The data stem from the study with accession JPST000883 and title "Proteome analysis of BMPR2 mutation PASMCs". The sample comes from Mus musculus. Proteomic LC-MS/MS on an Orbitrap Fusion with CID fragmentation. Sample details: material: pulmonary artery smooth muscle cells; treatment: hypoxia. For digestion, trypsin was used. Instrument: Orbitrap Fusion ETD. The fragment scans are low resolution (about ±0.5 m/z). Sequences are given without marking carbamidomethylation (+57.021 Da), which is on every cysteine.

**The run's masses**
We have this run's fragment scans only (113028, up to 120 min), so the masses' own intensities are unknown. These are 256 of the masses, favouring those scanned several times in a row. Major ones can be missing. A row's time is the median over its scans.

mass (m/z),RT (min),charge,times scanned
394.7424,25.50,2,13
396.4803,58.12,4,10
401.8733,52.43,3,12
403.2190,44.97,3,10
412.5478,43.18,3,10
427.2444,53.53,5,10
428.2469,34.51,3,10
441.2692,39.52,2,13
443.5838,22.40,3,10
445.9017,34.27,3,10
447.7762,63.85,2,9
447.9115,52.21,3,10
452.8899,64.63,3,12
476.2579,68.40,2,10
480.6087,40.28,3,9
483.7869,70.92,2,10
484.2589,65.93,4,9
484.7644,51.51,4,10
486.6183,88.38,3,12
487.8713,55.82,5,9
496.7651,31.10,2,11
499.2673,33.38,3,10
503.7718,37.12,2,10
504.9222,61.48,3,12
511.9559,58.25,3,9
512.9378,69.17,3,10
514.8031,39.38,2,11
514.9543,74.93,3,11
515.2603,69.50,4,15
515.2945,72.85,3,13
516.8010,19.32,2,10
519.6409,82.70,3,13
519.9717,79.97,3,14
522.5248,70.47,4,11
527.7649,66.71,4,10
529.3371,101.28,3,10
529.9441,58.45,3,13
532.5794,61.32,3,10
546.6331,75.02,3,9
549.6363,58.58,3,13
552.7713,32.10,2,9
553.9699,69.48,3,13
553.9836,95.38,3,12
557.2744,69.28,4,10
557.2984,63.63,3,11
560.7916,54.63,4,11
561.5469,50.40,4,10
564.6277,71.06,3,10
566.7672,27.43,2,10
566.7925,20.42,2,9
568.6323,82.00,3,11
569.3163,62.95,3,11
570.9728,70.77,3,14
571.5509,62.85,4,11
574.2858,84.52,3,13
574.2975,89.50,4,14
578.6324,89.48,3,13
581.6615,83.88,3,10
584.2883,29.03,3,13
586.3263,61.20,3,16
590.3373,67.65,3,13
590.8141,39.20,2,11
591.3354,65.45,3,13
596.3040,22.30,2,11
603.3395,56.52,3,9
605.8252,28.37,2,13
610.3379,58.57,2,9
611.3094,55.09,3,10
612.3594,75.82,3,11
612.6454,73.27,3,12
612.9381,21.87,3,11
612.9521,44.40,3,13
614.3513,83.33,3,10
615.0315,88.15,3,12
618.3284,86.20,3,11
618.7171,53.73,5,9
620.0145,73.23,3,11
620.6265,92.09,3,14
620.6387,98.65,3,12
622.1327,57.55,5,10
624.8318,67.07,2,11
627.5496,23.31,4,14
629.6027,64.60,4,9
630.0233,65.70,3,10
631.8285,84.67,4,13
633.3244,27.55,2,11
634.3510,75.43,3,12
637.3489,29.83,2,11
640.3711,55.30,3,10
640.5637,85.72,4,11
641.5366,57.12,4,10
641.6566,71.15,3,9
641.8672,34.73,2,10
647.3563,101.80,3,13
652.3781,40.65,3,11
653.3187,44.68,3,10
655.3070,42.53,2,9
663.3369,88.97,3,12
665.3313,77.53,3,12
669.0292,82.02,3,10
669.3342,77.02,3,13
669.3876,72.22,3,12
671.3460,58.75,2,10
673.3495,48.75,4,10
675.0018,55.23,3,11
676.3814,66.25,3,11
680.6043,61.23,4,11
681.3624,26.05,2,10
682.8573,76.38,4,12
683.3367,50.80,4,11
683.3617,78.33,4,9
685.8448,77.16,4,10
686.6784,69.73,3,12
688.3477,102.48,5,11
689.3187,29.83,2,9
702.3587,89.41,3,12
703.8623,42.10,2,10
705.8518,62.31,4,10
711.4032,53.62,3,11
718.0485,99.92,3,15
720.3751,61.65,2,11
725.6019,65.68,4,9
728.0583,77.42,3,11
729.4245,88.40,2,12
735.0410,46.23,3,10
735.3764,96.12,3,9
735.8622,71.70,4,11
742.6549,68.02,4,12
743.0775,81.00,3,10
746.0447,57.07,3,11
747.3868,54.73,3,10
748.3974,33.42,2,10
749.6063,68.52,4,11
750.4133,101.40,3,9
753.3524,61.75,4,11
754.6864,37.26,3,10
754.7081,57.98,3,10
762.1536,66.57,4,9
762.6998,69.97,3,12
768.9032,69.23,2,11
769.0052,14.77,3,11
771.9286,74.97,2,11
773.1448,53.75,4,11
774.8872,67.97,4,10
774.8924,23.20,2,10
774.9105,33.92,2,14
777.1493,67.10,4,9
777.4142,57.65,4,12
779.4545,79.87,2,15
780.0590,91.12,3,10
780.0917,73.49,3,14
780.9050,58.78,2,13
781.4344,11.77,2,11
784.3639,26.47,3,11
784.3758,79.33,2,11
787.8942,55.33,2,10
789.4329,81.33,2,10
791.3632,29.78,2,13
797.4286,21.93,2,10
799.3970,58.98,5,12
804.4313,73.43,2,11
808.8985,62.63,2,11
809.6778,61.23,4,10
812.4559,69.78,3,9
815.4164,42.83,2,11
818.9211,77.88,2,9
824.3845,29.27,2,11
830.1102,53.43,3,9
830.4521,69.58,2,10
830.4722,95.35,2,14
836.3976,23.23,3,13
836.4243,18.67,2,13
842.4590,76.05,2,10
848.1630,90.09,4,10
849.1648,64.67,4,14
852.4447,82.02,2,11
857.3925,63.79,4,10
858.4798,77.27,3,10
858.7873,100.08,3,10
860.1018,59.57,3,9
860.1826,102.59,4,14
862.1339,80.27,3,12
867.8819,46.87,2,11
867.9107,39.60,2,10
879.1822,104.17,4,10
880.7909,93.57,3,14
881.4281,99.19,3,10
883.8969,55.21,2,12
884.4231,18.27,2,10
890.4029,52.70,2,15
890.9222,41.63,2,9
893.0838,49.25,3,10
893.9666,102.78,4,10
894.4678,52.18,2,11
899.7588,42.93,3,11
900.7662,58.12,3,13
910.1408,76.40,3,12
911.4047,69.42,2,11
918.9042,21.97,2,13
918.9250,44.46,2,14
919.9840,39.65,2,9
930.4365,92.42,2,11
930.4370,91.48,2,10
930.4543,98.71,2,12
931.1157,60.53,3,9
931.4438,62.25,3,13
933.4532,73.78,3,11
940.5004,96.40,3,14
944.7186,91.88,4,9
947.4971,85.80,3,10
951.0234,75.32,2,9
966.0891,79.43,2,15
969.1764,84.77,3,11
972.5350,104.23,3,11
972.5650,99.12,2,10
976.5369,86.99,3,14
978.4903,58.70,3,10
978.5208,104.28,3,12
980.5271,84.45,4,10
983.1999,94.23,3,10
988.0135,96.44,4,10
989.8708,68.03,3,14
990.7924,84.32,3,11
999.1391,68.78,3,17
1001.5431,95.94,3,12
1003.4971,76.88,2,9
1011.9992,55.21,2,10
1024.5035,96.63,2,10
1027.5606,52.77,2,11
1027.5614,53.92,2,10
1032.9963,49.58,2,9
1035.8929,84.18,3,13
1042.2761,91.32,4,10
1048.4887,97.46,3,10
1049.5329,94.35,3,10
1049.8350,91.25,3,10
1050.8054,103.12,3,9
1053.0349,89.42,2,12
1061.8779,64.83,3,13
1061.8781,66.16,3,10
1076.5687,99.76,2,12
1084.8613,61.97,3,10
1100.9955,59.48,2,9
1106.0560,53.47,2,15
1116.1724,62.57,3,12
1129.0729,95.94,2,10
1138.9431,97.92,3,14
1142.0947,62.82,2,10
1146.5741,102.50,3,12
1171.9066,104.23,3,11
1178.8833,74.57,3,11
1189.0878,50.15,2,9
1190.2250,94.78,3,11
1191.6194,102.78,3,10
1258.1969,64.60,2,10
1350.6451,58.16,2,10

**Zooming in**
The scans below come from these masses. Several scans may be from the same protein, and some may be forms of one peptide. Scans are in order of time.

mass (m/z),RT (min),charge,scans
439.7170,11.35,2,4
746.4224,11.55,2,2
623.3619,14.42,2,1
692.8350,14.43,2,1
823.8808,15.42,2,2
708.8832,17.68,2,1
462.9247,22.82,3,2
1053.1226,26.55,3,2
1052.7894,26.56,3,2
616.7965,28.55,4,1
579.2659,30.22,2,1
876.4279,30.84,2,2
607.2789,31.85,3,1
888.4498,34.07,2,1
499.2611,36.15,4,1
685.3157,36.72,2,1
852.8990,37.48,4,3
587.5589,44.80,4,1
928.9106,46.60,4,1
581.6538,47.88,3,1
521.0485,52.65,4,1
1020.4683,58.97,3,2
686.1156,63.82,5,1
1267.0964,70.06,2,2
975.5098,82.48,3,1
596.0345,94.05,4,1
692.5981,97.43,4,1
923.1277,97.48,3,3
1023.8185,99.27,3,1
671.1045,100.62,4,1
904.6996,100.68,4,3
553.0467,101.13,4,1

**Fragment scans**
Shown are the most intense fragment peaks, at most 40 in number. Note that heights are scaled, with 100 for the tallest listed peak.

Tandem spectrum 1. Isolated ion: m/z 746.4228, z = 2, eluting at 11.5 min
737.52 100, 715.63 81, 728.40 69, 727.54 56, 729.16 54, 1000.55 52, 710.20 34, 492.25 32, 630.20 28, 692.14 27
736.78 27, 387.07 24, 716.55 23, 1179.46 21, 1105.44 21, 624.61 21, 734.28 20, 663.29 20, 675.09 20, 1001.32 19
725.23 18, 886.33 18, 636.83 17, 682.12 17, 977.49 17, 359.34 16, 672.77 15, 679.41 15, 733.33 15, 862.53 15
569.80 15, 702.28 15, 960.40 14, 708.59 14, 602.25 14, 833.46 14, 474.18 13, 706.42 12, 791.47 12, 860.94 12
Sequence: AAMLKDNKKPFTK (confidence 0.90)
Fragment annotation: 492.25 y4, 862.53 y7, 977.49 y8, 1105.44 y9, 387.07 b4, 630.20 b6, 1000.55 b9, 474.18 y4-H2O, 960.40 y8-NH3, 602.25 y5-H2O or a6, 737.52 parent-H2O++

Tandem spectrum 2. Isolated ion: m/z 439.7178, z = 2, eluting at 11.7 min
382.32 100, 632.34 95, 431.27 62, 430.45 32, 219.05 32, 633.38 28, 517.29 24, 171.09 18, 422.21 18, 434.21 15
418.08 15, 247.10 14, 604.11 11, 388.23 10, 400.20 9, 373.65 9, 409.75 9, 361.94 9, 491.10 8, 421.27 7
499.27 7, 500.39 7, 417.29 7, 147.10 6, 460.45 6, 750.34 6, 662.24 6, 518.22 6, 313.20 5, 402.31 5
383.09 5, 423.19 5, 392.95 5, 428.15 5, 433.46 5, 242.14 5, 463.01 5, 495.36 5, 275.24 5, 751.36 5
Sequence: DMDELKK (confidence 0.99)
Fragment annotation: 147.10 y1, 275.24 y2, 388.23 y3, 517.29 y4, 632.34 y5, 382.32 y6++, 247.10 b2, 361.94 b3, 491.10 b4, 604.11 b5, 499.27 y4-H2O, 219.05 a2, 430.45 parent-H2O++, 518.22 y4 isotope, 633.38 y5 isotope

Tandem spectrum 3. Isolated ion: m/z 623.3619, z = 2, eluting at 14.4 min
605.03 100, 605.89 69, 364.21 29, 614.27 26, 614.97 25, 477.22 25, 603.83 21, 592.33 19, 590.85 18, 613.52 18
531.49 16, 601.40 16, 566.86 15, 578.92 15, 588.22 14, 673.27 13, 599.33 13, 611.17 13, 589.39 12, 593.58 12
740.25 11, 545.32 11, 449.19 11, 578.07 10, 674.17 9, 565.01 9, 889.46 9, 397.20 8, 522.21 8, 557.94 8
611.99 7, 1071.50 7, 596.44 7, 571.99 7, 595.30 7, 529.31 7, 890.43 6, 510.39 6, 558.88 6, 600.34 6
Sequence: LATASEKGTVIR (confidence 0.99)
Fragment annotation: 545.32 y5, 673.27 y6, 889.46 y8, 531.49 y10++, 566.86 y11++, 1071.50 b11, 557.94 y11-H2O++, 740.25 b8-H2O, 614.27 parent-H2O++, 890.43 y8 isotope

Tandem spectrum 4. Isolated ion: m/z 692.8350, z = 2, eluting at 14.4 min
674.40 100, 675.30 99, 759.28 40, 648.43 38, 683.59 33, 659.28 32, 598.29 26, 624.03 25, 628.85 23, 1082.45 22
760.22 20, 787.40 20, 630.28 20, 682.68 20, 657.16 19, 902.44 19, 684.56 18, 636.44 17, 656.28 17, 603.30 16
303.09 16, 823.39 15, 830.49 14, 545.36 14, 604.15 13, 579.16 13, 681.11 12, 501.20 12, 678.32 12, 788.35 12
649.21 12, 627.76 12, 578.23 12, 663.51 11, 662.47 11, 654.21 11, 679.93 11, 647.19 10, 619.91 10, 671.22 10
Sequence: YYRDLAGNEQR (confidence 0.99)
Fragment annotation: 303.09 y2, 603.30 y5, 674.40 y6, 787.40 y7, 902.44 y8, 598.29 b4, 1082.45 b9, 656.28 y6-H2O, 683.59 parent-H2O++, 788.35 y7 isotope

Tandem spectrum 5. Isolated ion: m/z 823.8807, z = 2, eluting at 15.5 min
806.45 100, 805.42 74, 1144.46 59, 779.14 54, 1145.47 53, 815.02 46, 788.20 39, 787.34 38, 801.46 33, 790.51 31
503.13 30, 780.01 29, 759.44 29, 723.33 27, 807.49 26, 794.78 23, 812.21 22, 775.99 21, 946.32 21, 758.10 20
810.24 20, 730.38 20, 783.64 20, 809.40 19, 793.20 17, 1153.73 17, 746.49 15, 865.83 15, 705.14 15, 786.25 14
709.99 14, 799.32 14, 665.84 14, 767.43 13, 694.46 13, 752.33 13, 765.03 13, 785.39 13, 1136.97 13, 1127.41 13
Sequence: MAGKDPTHGCGNFVR (confidence 0.99)
Fragment annotation: 752.33 y6, 809.40 y7, 946.32 y8, 1144.46 y10, 694.46 y12++, 503.13 b5, 1127.41 y10-NH3, 815.02 parent-H2O++, 1145.47 y10 isotope

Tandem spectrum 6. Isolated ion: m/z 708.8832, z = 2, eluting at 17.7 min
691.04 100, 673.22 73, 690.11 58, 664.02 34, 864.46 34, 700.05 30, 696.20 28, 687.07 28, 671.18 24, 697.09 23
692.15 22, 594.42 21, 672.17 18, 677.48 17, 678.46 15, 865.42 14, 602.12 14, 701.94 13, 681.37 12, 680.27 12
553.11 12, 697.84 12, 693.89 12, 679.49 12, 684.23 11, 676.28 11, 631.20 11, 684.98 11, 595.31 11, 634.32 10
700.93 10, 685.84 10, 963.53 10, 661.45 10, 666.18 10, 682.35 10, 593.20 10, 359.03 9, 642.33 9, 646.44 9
Sequence: TQSHVFKTELAR (confidence 0.90)
Fragment annotation: 359.03 y3, 864.46 y7, 963.53 y8, 594.42 y10++, 553.11 b5, 700.05 parent-H2O++, 865.42 y7 isotope

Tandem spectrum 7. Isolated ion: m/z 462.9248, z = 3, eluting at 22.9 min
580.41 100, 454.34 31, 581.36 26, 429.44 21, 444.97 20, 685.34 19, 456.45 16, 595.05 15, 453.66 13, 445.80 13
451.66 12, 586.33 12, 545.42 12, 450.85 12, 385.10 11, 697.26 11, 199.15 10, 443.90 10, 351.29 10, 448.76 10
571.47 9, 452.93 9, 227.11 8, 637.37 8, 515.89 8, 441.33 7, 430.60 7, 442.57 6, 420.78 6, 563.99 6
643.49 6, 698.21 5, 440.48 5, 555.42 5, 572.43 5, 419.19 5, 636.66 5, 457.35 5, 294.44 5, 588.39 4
Sequence: QNLESNLTNLIK (confidence 0.90)
Fragment annotation: 588.39 y5, 351.29 y6++, 451.66 y8++, 450.85 b8++

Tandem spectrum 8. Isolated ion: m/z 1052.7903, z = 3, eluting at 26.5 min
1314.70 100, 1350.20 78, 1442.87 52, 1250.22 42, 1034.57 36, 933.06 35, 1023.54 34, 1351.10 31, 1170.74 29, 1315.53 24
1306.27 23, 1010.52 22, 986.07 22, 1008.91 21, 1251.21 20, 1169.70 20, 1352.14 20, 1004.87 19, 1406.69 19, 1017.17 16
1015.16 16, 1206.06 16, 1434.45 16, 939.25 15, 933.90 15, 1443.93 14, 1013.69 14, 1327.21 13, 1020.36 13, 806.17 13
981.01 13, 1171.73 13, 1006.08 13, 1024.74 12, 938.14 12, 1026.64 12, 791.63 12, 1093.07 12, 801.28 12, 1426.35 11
Sequence: NSAGQAECSCQVTVDDAQTSENTKAPEMK (confidence 0.90)
Fragment annotation: 933.06 y17++, 1250.22 y22++, 1314.70 y23++, 1350.20 y24++, 1442.87 y26++, 986.07 y27+++, 1327.21 b25++, 801.28 b8-NH3

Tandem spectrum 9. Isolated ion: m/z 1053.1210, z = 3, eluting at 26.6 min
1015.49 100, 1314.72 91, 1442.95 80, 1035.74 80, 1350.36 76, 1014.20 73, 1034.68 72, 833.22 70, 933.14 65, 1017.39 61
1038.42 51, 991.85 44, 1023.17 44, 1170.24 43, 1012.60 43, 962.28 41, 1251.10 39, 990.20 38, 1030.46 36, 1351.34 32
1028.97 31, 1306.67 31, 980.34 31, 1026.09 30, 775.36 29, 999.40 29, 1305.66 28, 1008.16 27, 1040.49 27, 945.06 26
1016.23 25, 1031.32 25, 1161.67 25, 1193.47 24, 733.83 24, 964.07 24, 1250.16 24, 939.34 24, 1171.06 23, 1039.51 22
Sequence: NSAGQAECSCQVTVDDAQTSENTKAPEMK isolated at M+1 (confidence 0.75); alternatively N(deam)SAGQAECSCQVTVDDAQTSENTKAPEMK (confidence 0.05)
Fragment annotation for the leading candidate: 775.36 y14++, 833.22 y15++, 933.14 y17++, 1170.24 y21++, 1250.16 y22++, 1314.72 y23++, 1350.36 y24++, 1442.95 y26++, 962.28 y26+++, 1193.47 b11, 1305.66 y23-H2O++

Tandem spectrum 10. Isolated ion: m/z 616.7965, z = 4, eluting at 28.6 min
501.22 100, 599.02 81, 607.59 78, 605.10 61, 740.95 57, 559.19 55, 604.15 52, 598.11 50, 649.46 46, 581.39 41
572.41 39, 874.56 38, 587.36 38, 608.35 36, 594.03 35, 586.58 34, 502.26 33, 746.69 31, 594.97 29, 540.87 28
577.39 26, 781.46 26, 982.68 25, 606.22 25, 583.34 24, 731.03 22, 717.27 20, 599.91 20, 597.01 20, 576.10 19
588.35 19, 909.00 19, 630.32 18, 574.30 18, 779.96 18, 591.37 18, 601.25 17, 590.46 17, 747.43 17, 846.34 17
Sequence: IISAN(deam)GCKVDNSSLTGESEPQTR (confidence 0.65); alternatively IISANGCKVDN(deam)SSLTGESEPQTR (confidence 0.10)
Fragment annotation for the leading candidate: 501.22 y4, 630.32 y5, 846.34 y7, 587.36 b11++, 731.03 b14++, 781.46 b15++, 982.68 b19++, 909.00 b18-H2O++, 717.27 y6 or b7, 874.56 y16++ or b17++, 502.26 y4 isotope

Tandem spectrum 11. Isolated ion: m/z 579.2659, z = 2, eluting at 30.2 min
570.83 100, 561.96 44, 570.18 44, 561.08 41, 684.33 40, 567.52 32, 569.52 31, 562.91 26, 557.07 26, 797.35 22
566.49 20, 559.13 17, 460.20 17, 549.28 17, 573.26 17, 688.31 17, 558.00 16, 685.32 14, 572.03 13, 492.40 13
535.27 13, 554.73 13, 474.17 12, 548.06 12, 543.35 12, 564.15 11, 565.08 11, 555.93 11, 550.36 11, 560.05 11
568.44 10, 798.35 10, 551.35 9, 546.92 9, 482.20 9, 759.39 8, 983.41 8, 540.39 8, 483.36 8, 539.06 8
Sequence: SSGELTTCFR (confidence 0.99)
Fragment annotation: 482.20 y3, 684.33 y5, 797.35 y6, 492.40 y8++, 474.17 b5, 983.41 y8 or b9, 570.18 parent-H2O++, 685.32 y5 isotope, 798.35 y6 isotope

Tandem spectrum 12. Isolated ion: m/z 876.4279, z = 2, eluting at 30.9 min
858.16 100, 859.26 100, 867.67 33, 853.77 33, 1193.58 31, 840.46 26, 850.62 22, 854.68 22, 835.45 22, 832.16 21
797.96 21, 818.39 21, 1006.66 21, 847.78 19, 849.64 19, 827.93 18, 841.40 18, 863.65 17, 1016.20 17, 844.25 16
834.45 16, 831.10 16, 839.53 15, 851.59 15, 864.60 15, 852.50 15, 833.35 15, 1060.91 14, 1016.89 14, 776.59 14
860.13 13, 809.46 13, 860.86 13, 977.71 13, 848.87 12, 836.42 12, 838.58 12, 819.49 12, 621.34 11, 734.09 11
Sequence: SAGEDVTEKTLLSNCK (confidence 0.90)
Fragment annotation: 621.34 y5, 835.45 y7, 1193.58 y10, 818.39 y7-NH3, 867.67 parent-H2O++, 819.49 y7-NH3 isotope, 836.42 y7 isotope

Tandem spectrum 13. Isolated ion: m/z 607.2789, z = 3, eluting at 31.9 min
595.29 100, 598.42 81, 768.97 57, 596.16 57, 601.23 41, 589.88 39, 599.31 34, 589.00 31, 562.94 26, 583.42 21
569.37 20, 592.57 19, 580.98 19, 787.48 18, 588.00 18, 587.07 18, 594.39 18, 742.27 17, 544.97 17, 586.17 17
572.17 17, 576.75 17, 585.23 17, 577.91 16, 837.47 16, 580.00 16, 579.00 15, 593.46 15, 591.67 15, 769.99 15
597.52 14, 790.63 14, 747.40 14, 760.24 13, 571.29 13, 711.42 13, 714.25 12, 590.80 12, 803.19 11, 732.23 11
Sequence: DMDELKKEVSMDDHK (confidence 0.98)
Fragment annotation: 787.48 y13++, 711.42 b12++, 768.97 b13++, 837.47 b14++, 544.97 y9++ or b9++, 714.25 y6-H2O or b6-H2O, 732.23 y6 or b6, 601.23 parent-H2O+++

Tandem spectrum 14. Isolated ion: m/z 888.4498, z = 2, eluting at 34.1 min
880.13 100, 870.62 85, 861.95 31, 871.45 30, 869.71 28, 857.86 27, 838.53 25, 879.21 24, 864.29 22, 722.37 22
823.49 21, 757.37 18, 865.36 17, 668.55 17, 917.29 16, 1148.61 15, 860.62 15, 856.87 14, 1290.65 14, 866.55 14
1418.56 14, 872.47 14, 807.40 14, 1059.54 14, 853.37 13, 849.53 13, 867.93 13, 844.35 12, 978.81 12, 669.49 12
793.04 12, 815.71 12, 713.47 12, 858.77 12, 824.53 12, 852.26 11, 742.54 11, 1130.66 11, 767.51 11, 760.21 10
Sequence: QKEGPPPAVDGMHVWK (confidence 0.90)
Fragment annotation: 757.37 y6, 1059.54 b11-NH3

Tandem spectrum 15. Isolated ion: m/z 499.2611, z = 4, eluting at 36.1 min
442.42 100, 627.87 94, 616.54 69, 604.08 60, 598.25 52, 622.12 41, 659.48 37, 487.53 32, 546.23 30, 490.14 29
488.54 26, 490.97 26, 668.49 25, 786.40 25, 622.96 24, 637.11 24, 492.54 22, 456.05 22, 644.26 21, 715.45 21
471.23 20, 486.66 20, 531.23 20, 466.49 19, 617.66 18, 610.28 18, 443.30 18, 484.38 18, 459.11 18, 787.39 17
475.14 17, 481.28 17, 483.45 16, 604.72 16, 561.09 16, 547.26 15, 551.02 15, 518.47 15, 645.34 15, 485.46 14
Sequence: LAEQHRQIEETLSHFR (confidence 0.99)
Fragment annotation: 546.23 y4, 659.48 y5, 604.08 y14+++, 627.87 y15+++, 442.42 b4, 668.49 b11++, 443.30 b4 isotope

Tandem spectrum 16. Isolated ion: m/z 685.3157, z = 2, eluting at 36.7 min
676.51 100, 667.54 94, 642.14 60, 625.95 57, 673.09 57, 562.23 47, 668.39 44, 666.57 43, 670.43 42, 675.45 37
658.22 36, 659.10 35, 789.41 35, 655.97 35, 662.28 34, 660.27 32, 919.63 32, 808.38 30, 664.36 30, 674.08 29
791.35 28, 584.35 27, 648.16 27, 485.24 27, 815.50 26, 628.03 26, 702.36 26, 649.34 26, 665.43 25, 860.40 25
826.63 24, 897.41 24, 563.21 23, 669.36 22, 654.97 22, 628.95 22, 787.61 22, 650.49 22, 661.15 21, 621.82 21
Sequence: SSTSFANIQENAT (confidence 0.90)
Fragment annotation: 562.23 y5, 675.45 y6, 789.41 y7, 860.40 y8, 808.38 b8, 791.35 b8-NH3, 676.51 parent-H2O++

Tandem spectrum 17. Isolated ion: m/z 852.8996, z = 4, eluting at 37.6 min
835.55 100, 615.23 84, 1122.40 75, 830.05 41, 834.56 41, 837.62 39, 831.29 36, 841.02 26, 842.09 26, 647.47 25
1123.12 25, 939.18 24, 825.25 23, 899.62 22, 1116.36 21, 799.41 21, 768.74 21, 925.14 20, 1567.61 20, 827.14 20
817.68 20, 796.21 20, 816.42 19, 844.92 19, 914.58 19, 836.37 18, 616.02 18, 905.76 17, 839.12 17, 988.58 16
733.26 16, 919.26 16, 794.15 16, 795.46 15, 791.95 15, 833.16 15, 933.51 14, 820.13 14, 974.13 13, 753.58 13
Sequence: not identified

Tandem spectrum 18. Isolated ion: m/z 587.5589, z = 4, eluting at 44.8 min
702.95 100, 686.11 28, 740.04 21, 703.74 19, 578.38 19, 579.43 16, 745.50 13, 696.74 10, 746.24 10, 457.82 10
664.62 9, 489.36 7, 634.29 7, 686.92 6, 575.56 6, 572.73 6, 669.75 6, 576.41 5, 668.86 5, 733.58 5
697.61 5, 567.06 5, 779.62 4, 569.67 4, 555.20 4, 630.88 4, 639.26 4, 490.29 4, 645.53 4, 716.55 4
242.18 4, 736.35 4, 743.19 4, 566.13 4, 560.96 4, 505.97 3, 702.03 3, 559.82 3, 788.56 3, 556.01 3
Sequence: LQDTYKLDPDTISRGELPGTK (confidence 0.99)
Fragment annotation: 686.11 y13++, 457.82 y13+++, 664.62 y18+++, 745.50 y20+++, 242.18 b2, 746.24 b13++

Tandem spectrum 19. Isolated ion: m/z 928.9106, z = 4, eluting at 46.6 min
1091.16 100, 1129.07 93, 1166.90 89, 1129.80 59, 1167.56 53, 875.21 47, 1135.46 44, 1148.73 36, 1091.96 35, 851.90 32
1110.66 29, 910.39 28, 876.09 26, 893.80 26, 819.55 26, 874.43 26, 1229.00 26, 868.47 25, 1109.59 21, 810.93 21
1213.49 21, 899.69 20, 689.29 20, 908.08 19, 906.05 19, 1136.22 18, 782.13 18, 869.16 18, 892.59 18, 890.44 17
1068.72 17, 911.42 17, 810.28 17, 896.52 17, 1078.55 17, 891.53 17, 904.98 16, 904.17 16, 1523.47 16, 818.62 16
Sequence: TLINPKPCGQFCCCEVQGCEREDAISYYTR isolated at M+1 (confidence 0.95)
Fragment annotation: 689.29 y5, 782.13 y12++, 810.28 y13++, 874.43 y14++, 1068.72 y17++, 1148.73 y18++, 819.55 y19+++, 868.47 y20+++, 1523.47 y24++, 1091.16 y26+++, 1129.07 y27+++, 1166.90 y28+++, 1109.59 b10, 869.16 b14++, 896.52 a8

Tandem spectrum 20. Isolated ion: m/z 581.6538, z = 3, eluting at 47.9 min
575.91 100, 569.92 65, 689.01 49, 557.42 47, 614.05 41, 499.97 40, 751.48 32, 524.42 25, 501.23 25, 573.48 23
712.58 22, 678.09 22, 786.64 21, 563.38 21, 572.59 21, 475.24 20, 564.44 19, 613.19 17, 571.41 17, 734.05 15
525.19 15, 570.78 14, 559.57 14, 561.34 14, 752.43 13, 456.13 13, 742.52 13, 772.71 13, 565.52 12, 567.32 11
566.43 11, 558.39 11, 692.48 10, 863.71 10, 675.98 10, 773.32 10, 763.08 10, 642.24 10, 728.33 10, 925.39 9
Sequence: QLFQLDSPATPEKIR (confidence 0.99)
Fragment annotation: 642.24 y5, 499.97 y9++, 557.42 y10++, 614.05 y11++, 678.09 y12++, 751.48 y13++, 728.33 b13++ or b6-NH3, 575.91 parent-H2O+++

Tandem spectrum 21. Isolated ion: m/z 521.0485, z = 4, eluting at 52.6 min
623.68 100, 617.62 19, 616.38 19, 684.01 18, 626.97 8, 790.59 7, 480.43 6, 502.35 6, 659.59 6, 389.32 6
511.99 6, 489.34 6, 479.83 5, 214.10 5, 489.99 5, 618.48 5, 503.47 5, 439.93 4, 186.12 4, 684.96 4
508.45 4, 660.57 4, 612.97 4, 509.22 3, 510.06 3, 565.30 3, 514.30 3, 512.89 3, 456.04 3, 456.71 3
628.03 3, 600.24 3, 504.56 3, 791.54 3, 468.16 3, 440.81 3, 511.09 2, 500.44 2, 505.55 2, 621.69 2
Sequence: NVPVITGSKDLQNVNITLR (confidence 0.90)
Fragment annotation: 389.32 y3, 502.35 y4, 616.38 y5, 623.68 y17+++, 214.10 b2, 626.97 b12++, 684.01 b13++, 790.59 b15++, 617.62 y17-H2O+++ or b12-H2O++

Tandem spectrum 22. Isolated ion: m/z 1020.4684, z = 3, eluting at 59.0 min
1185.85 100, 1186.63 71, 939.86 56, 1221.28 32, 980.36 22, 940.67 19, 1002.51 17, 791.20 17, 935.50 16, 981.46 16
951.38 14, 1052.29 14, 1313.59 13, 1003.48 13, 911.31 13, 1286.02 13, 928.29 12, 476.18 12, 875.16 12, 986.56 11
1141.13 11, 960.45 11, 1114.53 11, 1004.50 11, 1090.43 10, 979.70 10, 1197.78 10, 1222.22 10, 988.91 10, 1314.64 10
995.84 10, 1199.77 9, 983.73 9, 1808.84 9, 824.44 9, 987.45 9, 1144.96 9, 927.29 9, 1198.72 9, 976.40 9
Sequence: WGPPQVDGGSPISCYAVEMTPADKDEPR (confidence 0.60)
Fragment annotation: 927.29 y8, 939.86 y26+++, 951.38 b18++, 1199.77 b23-H2O++

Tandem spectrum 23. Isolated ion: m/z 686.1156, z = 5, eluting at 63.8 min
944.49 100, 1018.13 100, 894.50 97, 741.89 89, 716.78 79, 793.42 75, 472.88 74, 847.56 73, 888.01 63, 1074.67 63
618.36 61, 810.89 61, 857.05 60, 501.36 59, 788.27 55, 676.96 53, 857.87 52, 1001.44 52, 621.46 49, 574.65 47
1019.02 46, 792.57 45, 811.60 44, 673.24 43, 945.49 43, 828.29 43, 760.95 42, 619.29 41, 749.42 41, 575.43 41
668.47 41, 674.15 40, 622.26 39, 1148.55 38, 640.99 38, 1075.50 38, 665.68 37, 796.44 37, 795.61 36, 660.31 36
Sequence: LFPSGLDQKDMHGDSEYNIMFGPDICGPGTK (confidence 0.90)
Fragment annotation: 847.56 y8, 944.49 y9, 1001.44 y10, 1148.55 y11, 1018.13 b18++, 1074.67 b19++, 945.49 y9 isotope

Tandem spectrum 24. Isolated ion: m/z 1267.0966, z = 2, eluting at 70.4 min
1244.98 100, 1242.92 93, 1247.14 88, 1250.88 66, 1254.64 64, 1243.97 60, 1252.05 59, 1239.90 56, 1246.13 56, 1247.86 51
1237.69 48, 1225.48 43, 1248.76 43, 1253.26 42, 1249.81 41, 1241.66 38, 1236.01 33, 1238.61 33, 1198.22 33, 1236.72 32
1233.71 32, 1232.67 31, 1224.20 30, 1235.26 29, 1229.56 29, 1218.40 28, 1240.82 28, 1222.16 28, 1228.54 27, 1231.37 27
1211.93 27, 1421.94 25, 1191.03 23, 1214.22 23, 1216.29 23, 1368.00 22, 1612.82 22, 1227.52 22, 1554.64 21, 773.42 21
Sequence: QSVNHQM(ox)AQEDAQRLYQAGEGR isolated at M+1 (confidence 0.25); alternatively TCEVAAWCPVENDAGVPTPAFLK isolated at M+1 (confidence 0.20)
Fragment annotation for the leading candidate: no ion series assigned

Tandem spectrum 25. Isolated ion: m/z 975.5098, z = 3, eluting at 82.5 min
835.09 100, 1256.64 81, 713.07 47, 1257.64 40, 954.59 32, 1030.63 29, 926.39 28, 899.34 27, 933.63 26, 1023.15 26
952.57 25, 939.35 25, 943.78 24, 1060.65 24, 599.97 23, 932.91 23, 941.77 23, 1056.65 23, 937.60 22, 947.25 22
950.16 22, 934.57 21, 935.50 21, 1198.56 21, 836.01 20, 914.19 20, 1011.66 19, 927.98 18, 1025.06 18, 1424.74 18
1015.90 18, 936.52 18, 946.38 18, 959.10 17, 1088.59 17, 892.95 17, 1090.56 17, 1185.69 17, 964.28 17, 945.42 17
Sequence: YAALLKDVGEPVPFPEPPESFAFYIK (confidence 0.60)
Fragment annotation: 1198.56 y10, 599.97 y10++, 1424.74 y12, 713.07 y12++, 835.09 y14++, 932.91 y16++, 1256.64 b12, 1257.64 b12 isotope

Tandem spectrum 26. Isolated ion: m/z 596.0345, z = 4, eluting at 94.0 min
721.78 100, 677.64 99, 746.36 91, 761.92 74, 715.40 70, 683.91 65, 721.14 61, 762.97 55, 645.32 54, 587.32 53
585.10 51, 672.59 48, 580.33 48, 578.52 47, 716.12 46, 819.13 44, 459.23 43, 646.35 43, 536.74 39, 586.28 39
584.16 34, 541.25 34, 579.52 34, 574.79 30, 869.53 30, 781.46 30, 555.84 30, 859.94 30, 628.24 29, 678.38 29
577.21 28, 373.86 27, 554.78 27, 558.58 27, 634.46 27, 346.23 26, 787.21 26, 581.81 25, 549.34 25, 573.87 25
Sequence: AENSRSTGGGLMEEMNAMLARR (confidence 0.40); alternatively QYLHQWTCHPDQNDVIQAK (confidence 0.15)
Fragment annotation for the leading candidate: 645.32 b6, 746.36 b7, 373.86 b7++, 459.23 b10++, 628.24 b6-NH3 or y5-H2O

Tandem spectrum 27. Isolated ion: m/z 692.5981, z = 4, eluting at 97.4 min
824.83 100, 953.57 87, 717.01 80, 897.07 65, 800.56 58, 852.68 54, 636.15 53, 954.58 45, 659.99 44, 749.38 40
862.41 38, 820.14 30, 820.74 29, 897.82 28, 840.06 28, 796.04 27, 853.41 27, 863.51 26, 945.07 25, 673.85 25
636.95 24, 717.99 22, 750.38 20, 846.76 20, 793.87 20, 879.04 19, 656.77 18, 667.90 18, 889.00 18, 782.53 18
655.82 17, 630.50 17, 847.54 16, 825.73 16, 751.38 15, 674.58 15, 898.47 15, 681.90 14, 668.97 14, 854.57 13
Sequence: VIFFELILDNMGEEVQGQEDWKK (confidence 0.90)
Fragment annotation: 717.01 y12++, 782.53 y13++, 897.07 y15++, 953.57 y16++, 852.68 y21+++, 749.38 b6, 862.41 b7, 636.15 b5 or y16+++, 750.38 b6 isotope, 863.51 b7 isotope

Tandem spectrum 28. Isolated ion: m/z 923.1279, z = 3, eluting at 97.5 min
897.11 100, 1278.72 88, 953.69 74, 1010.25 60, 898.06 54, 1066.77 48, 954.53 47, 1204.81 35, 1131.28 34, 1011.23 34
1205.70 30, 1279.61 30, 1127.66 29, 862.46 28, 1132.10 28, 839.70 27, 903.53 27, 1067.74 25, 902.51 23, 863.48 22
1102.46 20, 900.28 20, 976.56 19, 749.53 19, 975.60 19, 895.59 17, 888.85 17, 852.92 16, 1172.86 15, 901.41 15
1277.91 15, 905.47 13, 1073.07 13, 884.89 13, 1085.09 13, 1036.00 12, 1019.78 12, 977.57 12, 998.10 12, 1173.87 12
The same neutral mass as scan 27, in a different charge state and at about the same time. Shared peaks include that scan's b6, b7, y15++ and y16++.
Sequence: VIFFELILDNMGEEVQGQEDWKK (confidence 0.90)
Fragment annotation: 839.70 y14++, 897.11 y15++, 953.69 y16++, 1010.25 y17++, 1066.77 y18++, 1131.28 y19++, 749.53 b6, 862.46 b7, 975.60 b8, 1204.81 y20++ or b10

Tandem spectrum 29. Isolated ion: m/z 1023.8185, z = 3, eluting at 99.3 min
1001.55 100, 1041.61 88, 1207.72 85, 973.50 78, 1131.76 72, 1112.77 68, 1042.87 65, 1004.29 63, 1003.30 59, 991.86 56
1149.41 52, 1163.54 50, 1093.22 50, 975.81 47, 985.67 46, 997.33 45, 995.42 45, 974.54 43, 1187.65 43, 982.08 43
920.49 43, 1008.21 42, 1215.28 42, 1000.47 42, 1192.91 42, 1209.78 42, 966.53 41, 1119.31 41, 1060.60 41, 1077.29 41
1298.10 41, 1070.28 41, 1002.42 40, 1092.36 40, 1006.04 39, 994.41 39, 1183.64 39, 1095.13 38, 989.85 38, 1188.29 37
Sequence: KNPSGSWESWVMDAYTSAVSLSATGFYK (confidence 0.60)
Fragment annotation: 920.49 b16++, 973.50 y9 or b9

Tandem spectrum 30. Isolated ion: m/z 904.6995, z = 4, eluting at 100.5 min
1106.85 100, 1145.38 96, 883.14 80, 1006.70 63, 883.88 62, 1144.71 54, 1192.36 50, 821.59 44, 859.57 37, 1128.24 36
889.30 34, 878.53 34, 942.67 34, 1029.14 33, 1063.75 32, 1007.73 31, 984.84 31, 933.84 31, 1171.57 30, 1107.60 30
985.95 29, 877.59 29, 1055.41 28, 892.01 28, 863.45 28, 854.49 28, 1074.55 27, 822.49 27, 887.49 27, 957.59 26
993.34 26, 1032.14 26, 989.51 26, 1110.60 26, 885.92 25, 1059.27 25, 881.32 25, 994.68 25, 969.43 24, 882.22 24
Sequence: SPGGPGPLTLKEVEELEQLTQQLMQDMEHPQR (confidence 0.90)
Fragment annotation: 1171.57 y9, 1006.70 y16++, 1192.36 y19++, 1055.41 y26+++, 1074.55 y27+++, 1106.85 y28+++, 877.59 b10

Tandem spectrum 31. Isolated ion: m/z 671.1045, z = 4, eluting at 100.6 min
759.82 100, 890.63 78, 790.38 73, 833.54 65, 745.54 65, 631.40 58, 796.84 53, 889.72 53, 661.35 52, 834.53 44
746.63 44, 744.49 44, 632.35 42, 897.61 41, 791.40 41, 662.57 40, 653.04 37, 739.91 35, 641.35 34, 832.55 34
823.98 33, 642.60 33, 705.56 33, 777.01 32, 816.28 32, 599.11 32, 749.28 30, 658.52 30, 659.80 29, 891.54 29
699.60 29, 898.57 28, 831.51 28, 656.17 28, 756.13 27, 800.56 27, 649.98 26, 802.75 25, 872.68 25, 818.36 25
Sequence: YITNTDVLEMKLEDILESINSIK (confidence 0.90)
Fragment annotation: 661.35 y6, 790.38 y7, 802.75 y21+++, 833.54 b14++, 791.40 y7 isotope

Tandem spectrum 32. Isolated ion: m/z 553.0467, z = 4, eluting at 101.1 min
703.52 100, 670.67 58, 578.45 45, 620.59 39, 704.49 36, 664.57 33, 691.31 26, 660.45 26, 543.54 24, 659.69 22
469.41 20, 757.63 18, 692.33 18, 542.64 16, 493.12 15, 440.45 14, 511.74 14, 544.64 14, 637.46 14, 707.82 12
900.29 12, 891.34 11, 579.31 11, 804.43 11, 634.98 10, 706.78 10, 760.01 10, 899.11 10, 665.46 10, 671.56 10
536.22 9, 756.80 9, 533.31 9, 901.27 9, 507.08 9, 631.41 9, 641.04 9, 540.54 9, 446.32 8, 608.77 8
Sequence: SLVLDYLSYAVFQLGDLHR (confidence 0.99)
Fragment annotation: 578.45 y10++, 703.52 y12++, 760.01 y13++, 899.11 y15++, 670.67 y17+++, 691.31 b6, 804.43 b7, 891.34 b8

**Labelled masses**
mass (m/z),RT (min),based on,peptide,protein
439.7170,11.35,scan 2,DMDELKK,Atp1a1
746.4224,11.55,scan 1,AAMLKDNKKPFTK,Acads
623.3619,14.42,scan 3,LATASEKGTVIR,Wipi2
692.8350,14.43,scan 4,YYRDLAGNEQR,P2rx4
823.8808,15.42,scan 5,MAGKDPTHGCGNFVR,Sema3c
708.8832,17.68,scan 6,TQSHVFKTELAR,Calcoco1
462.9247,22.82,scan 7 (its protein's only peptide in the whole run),QNLESNLTNLIK,Mid1 (rests on one peptide)
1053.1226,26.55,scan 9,NSAGQAECSCQVTVDDAQTSENTKAPEMK isolated at M+1 (uncertain),"Mylk, if the peptide is right"
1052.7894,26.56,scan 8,NSAGQAECSCQVTVDDAQTSENTKAPEMK,Mylk
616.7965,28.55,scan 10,IISAN(deam)GCKVDNSSLTGESEPQTR (uncertain),"Atp1a1, if the peptide is right"
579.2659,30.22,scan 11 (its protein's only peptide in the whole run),SSGELTTCFR,Ccbe1 (rests on one peptide)
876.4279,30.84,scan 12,SAGEDVTEKTLLSNCK,Lrpprc
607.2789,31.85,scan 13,DMDELKKEVSMDDHK,Atp1a1
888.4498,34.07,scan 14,QKEGPPPAVDGMHVWK,Pcyox1
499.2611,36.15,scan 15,LAEQHRQIEETLSHFR,Hk1
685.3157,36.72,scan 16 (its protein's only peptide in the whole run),SSTSFANIQENAT,Ostm1 (rests on one peptide)
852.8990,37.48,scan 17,not assigned,-
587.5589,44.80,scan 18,LQDTYKLDPDTISRGELPGTK,P4ha2
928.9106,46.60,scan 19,TLINPKPCGQFCCCEVQGCEREDAISYYTR isolated at M+1,Tmem63a
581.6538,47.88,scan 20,QLFQLDSPATPEKIR,Xdh
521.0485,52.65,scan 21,NVPVITGSKDLQNVNITLR,Phb1
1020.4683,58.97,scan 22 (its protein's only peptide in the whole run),WGPPQVDGGSPISCYAVEMTPADKDEPR (uncertain),"Fndc3a, if the peptide is right (rests on one peptide)"
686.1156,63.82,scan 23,LFPSGLDQKDMHGDSEYNIMFGPDICGPGTK,Calr
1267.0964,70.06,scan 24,QSVNHQM(ox)AQEDAQRLYQAGEGR isolated at M+1 (only a guess),-
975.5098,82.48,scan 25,YAALLKDVGEPVPFPEPPESFAFYIK (uncertain),"Lrpprc, if the peptide is right"
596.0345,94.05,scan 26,AENSRSTGGGLMEEMNAMLARR (only a guess),"Vasp, if the peptide is right"
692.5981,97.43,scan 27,VIFFELILDNMGEEVQGQEDWKK,Tmed5
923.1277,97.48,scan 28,VIFFELILDNMGEEVQGQEDWKK,Tmed5
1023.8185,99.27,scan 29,KNPSGSWESWVMDAYTSAVSLSATGFYK (uncertain),"Xdh, if the peptide is right"
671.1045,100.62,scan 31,YITNTDVLEMKLEDILESINSIK,Tmed5
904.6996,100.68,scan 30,SPGGPGPLTLKEVEELEQLTQQLMQDMEHPQR,Zyx
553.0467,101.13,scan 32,SLVLDYLSYAVFQLGDLHR,P4ha2

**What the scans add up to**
- Scans 2 and 13: 2 peptides of Sodium/potassium-transporting ATPase subunit alpha-1 (Atp1a1, Q8VDN2). These scans cover residues 31-45 of its 1023 residues. Scan 10 may belong here too.
- Scans 18 and 32: 2 peptides of Prolyl 4-hydroxylase subunit alpha-2 (P4ha2, Q60716). These scans cover residues 141-161 and 209-227 of its 537 residues.
- Scans 27, 28 and 31: 2 peptides of Transmembrane emp24 domain-containing protein 5 (Tmed5, Q9CXE7). These scans cover residues 119-164 of its 229 residues.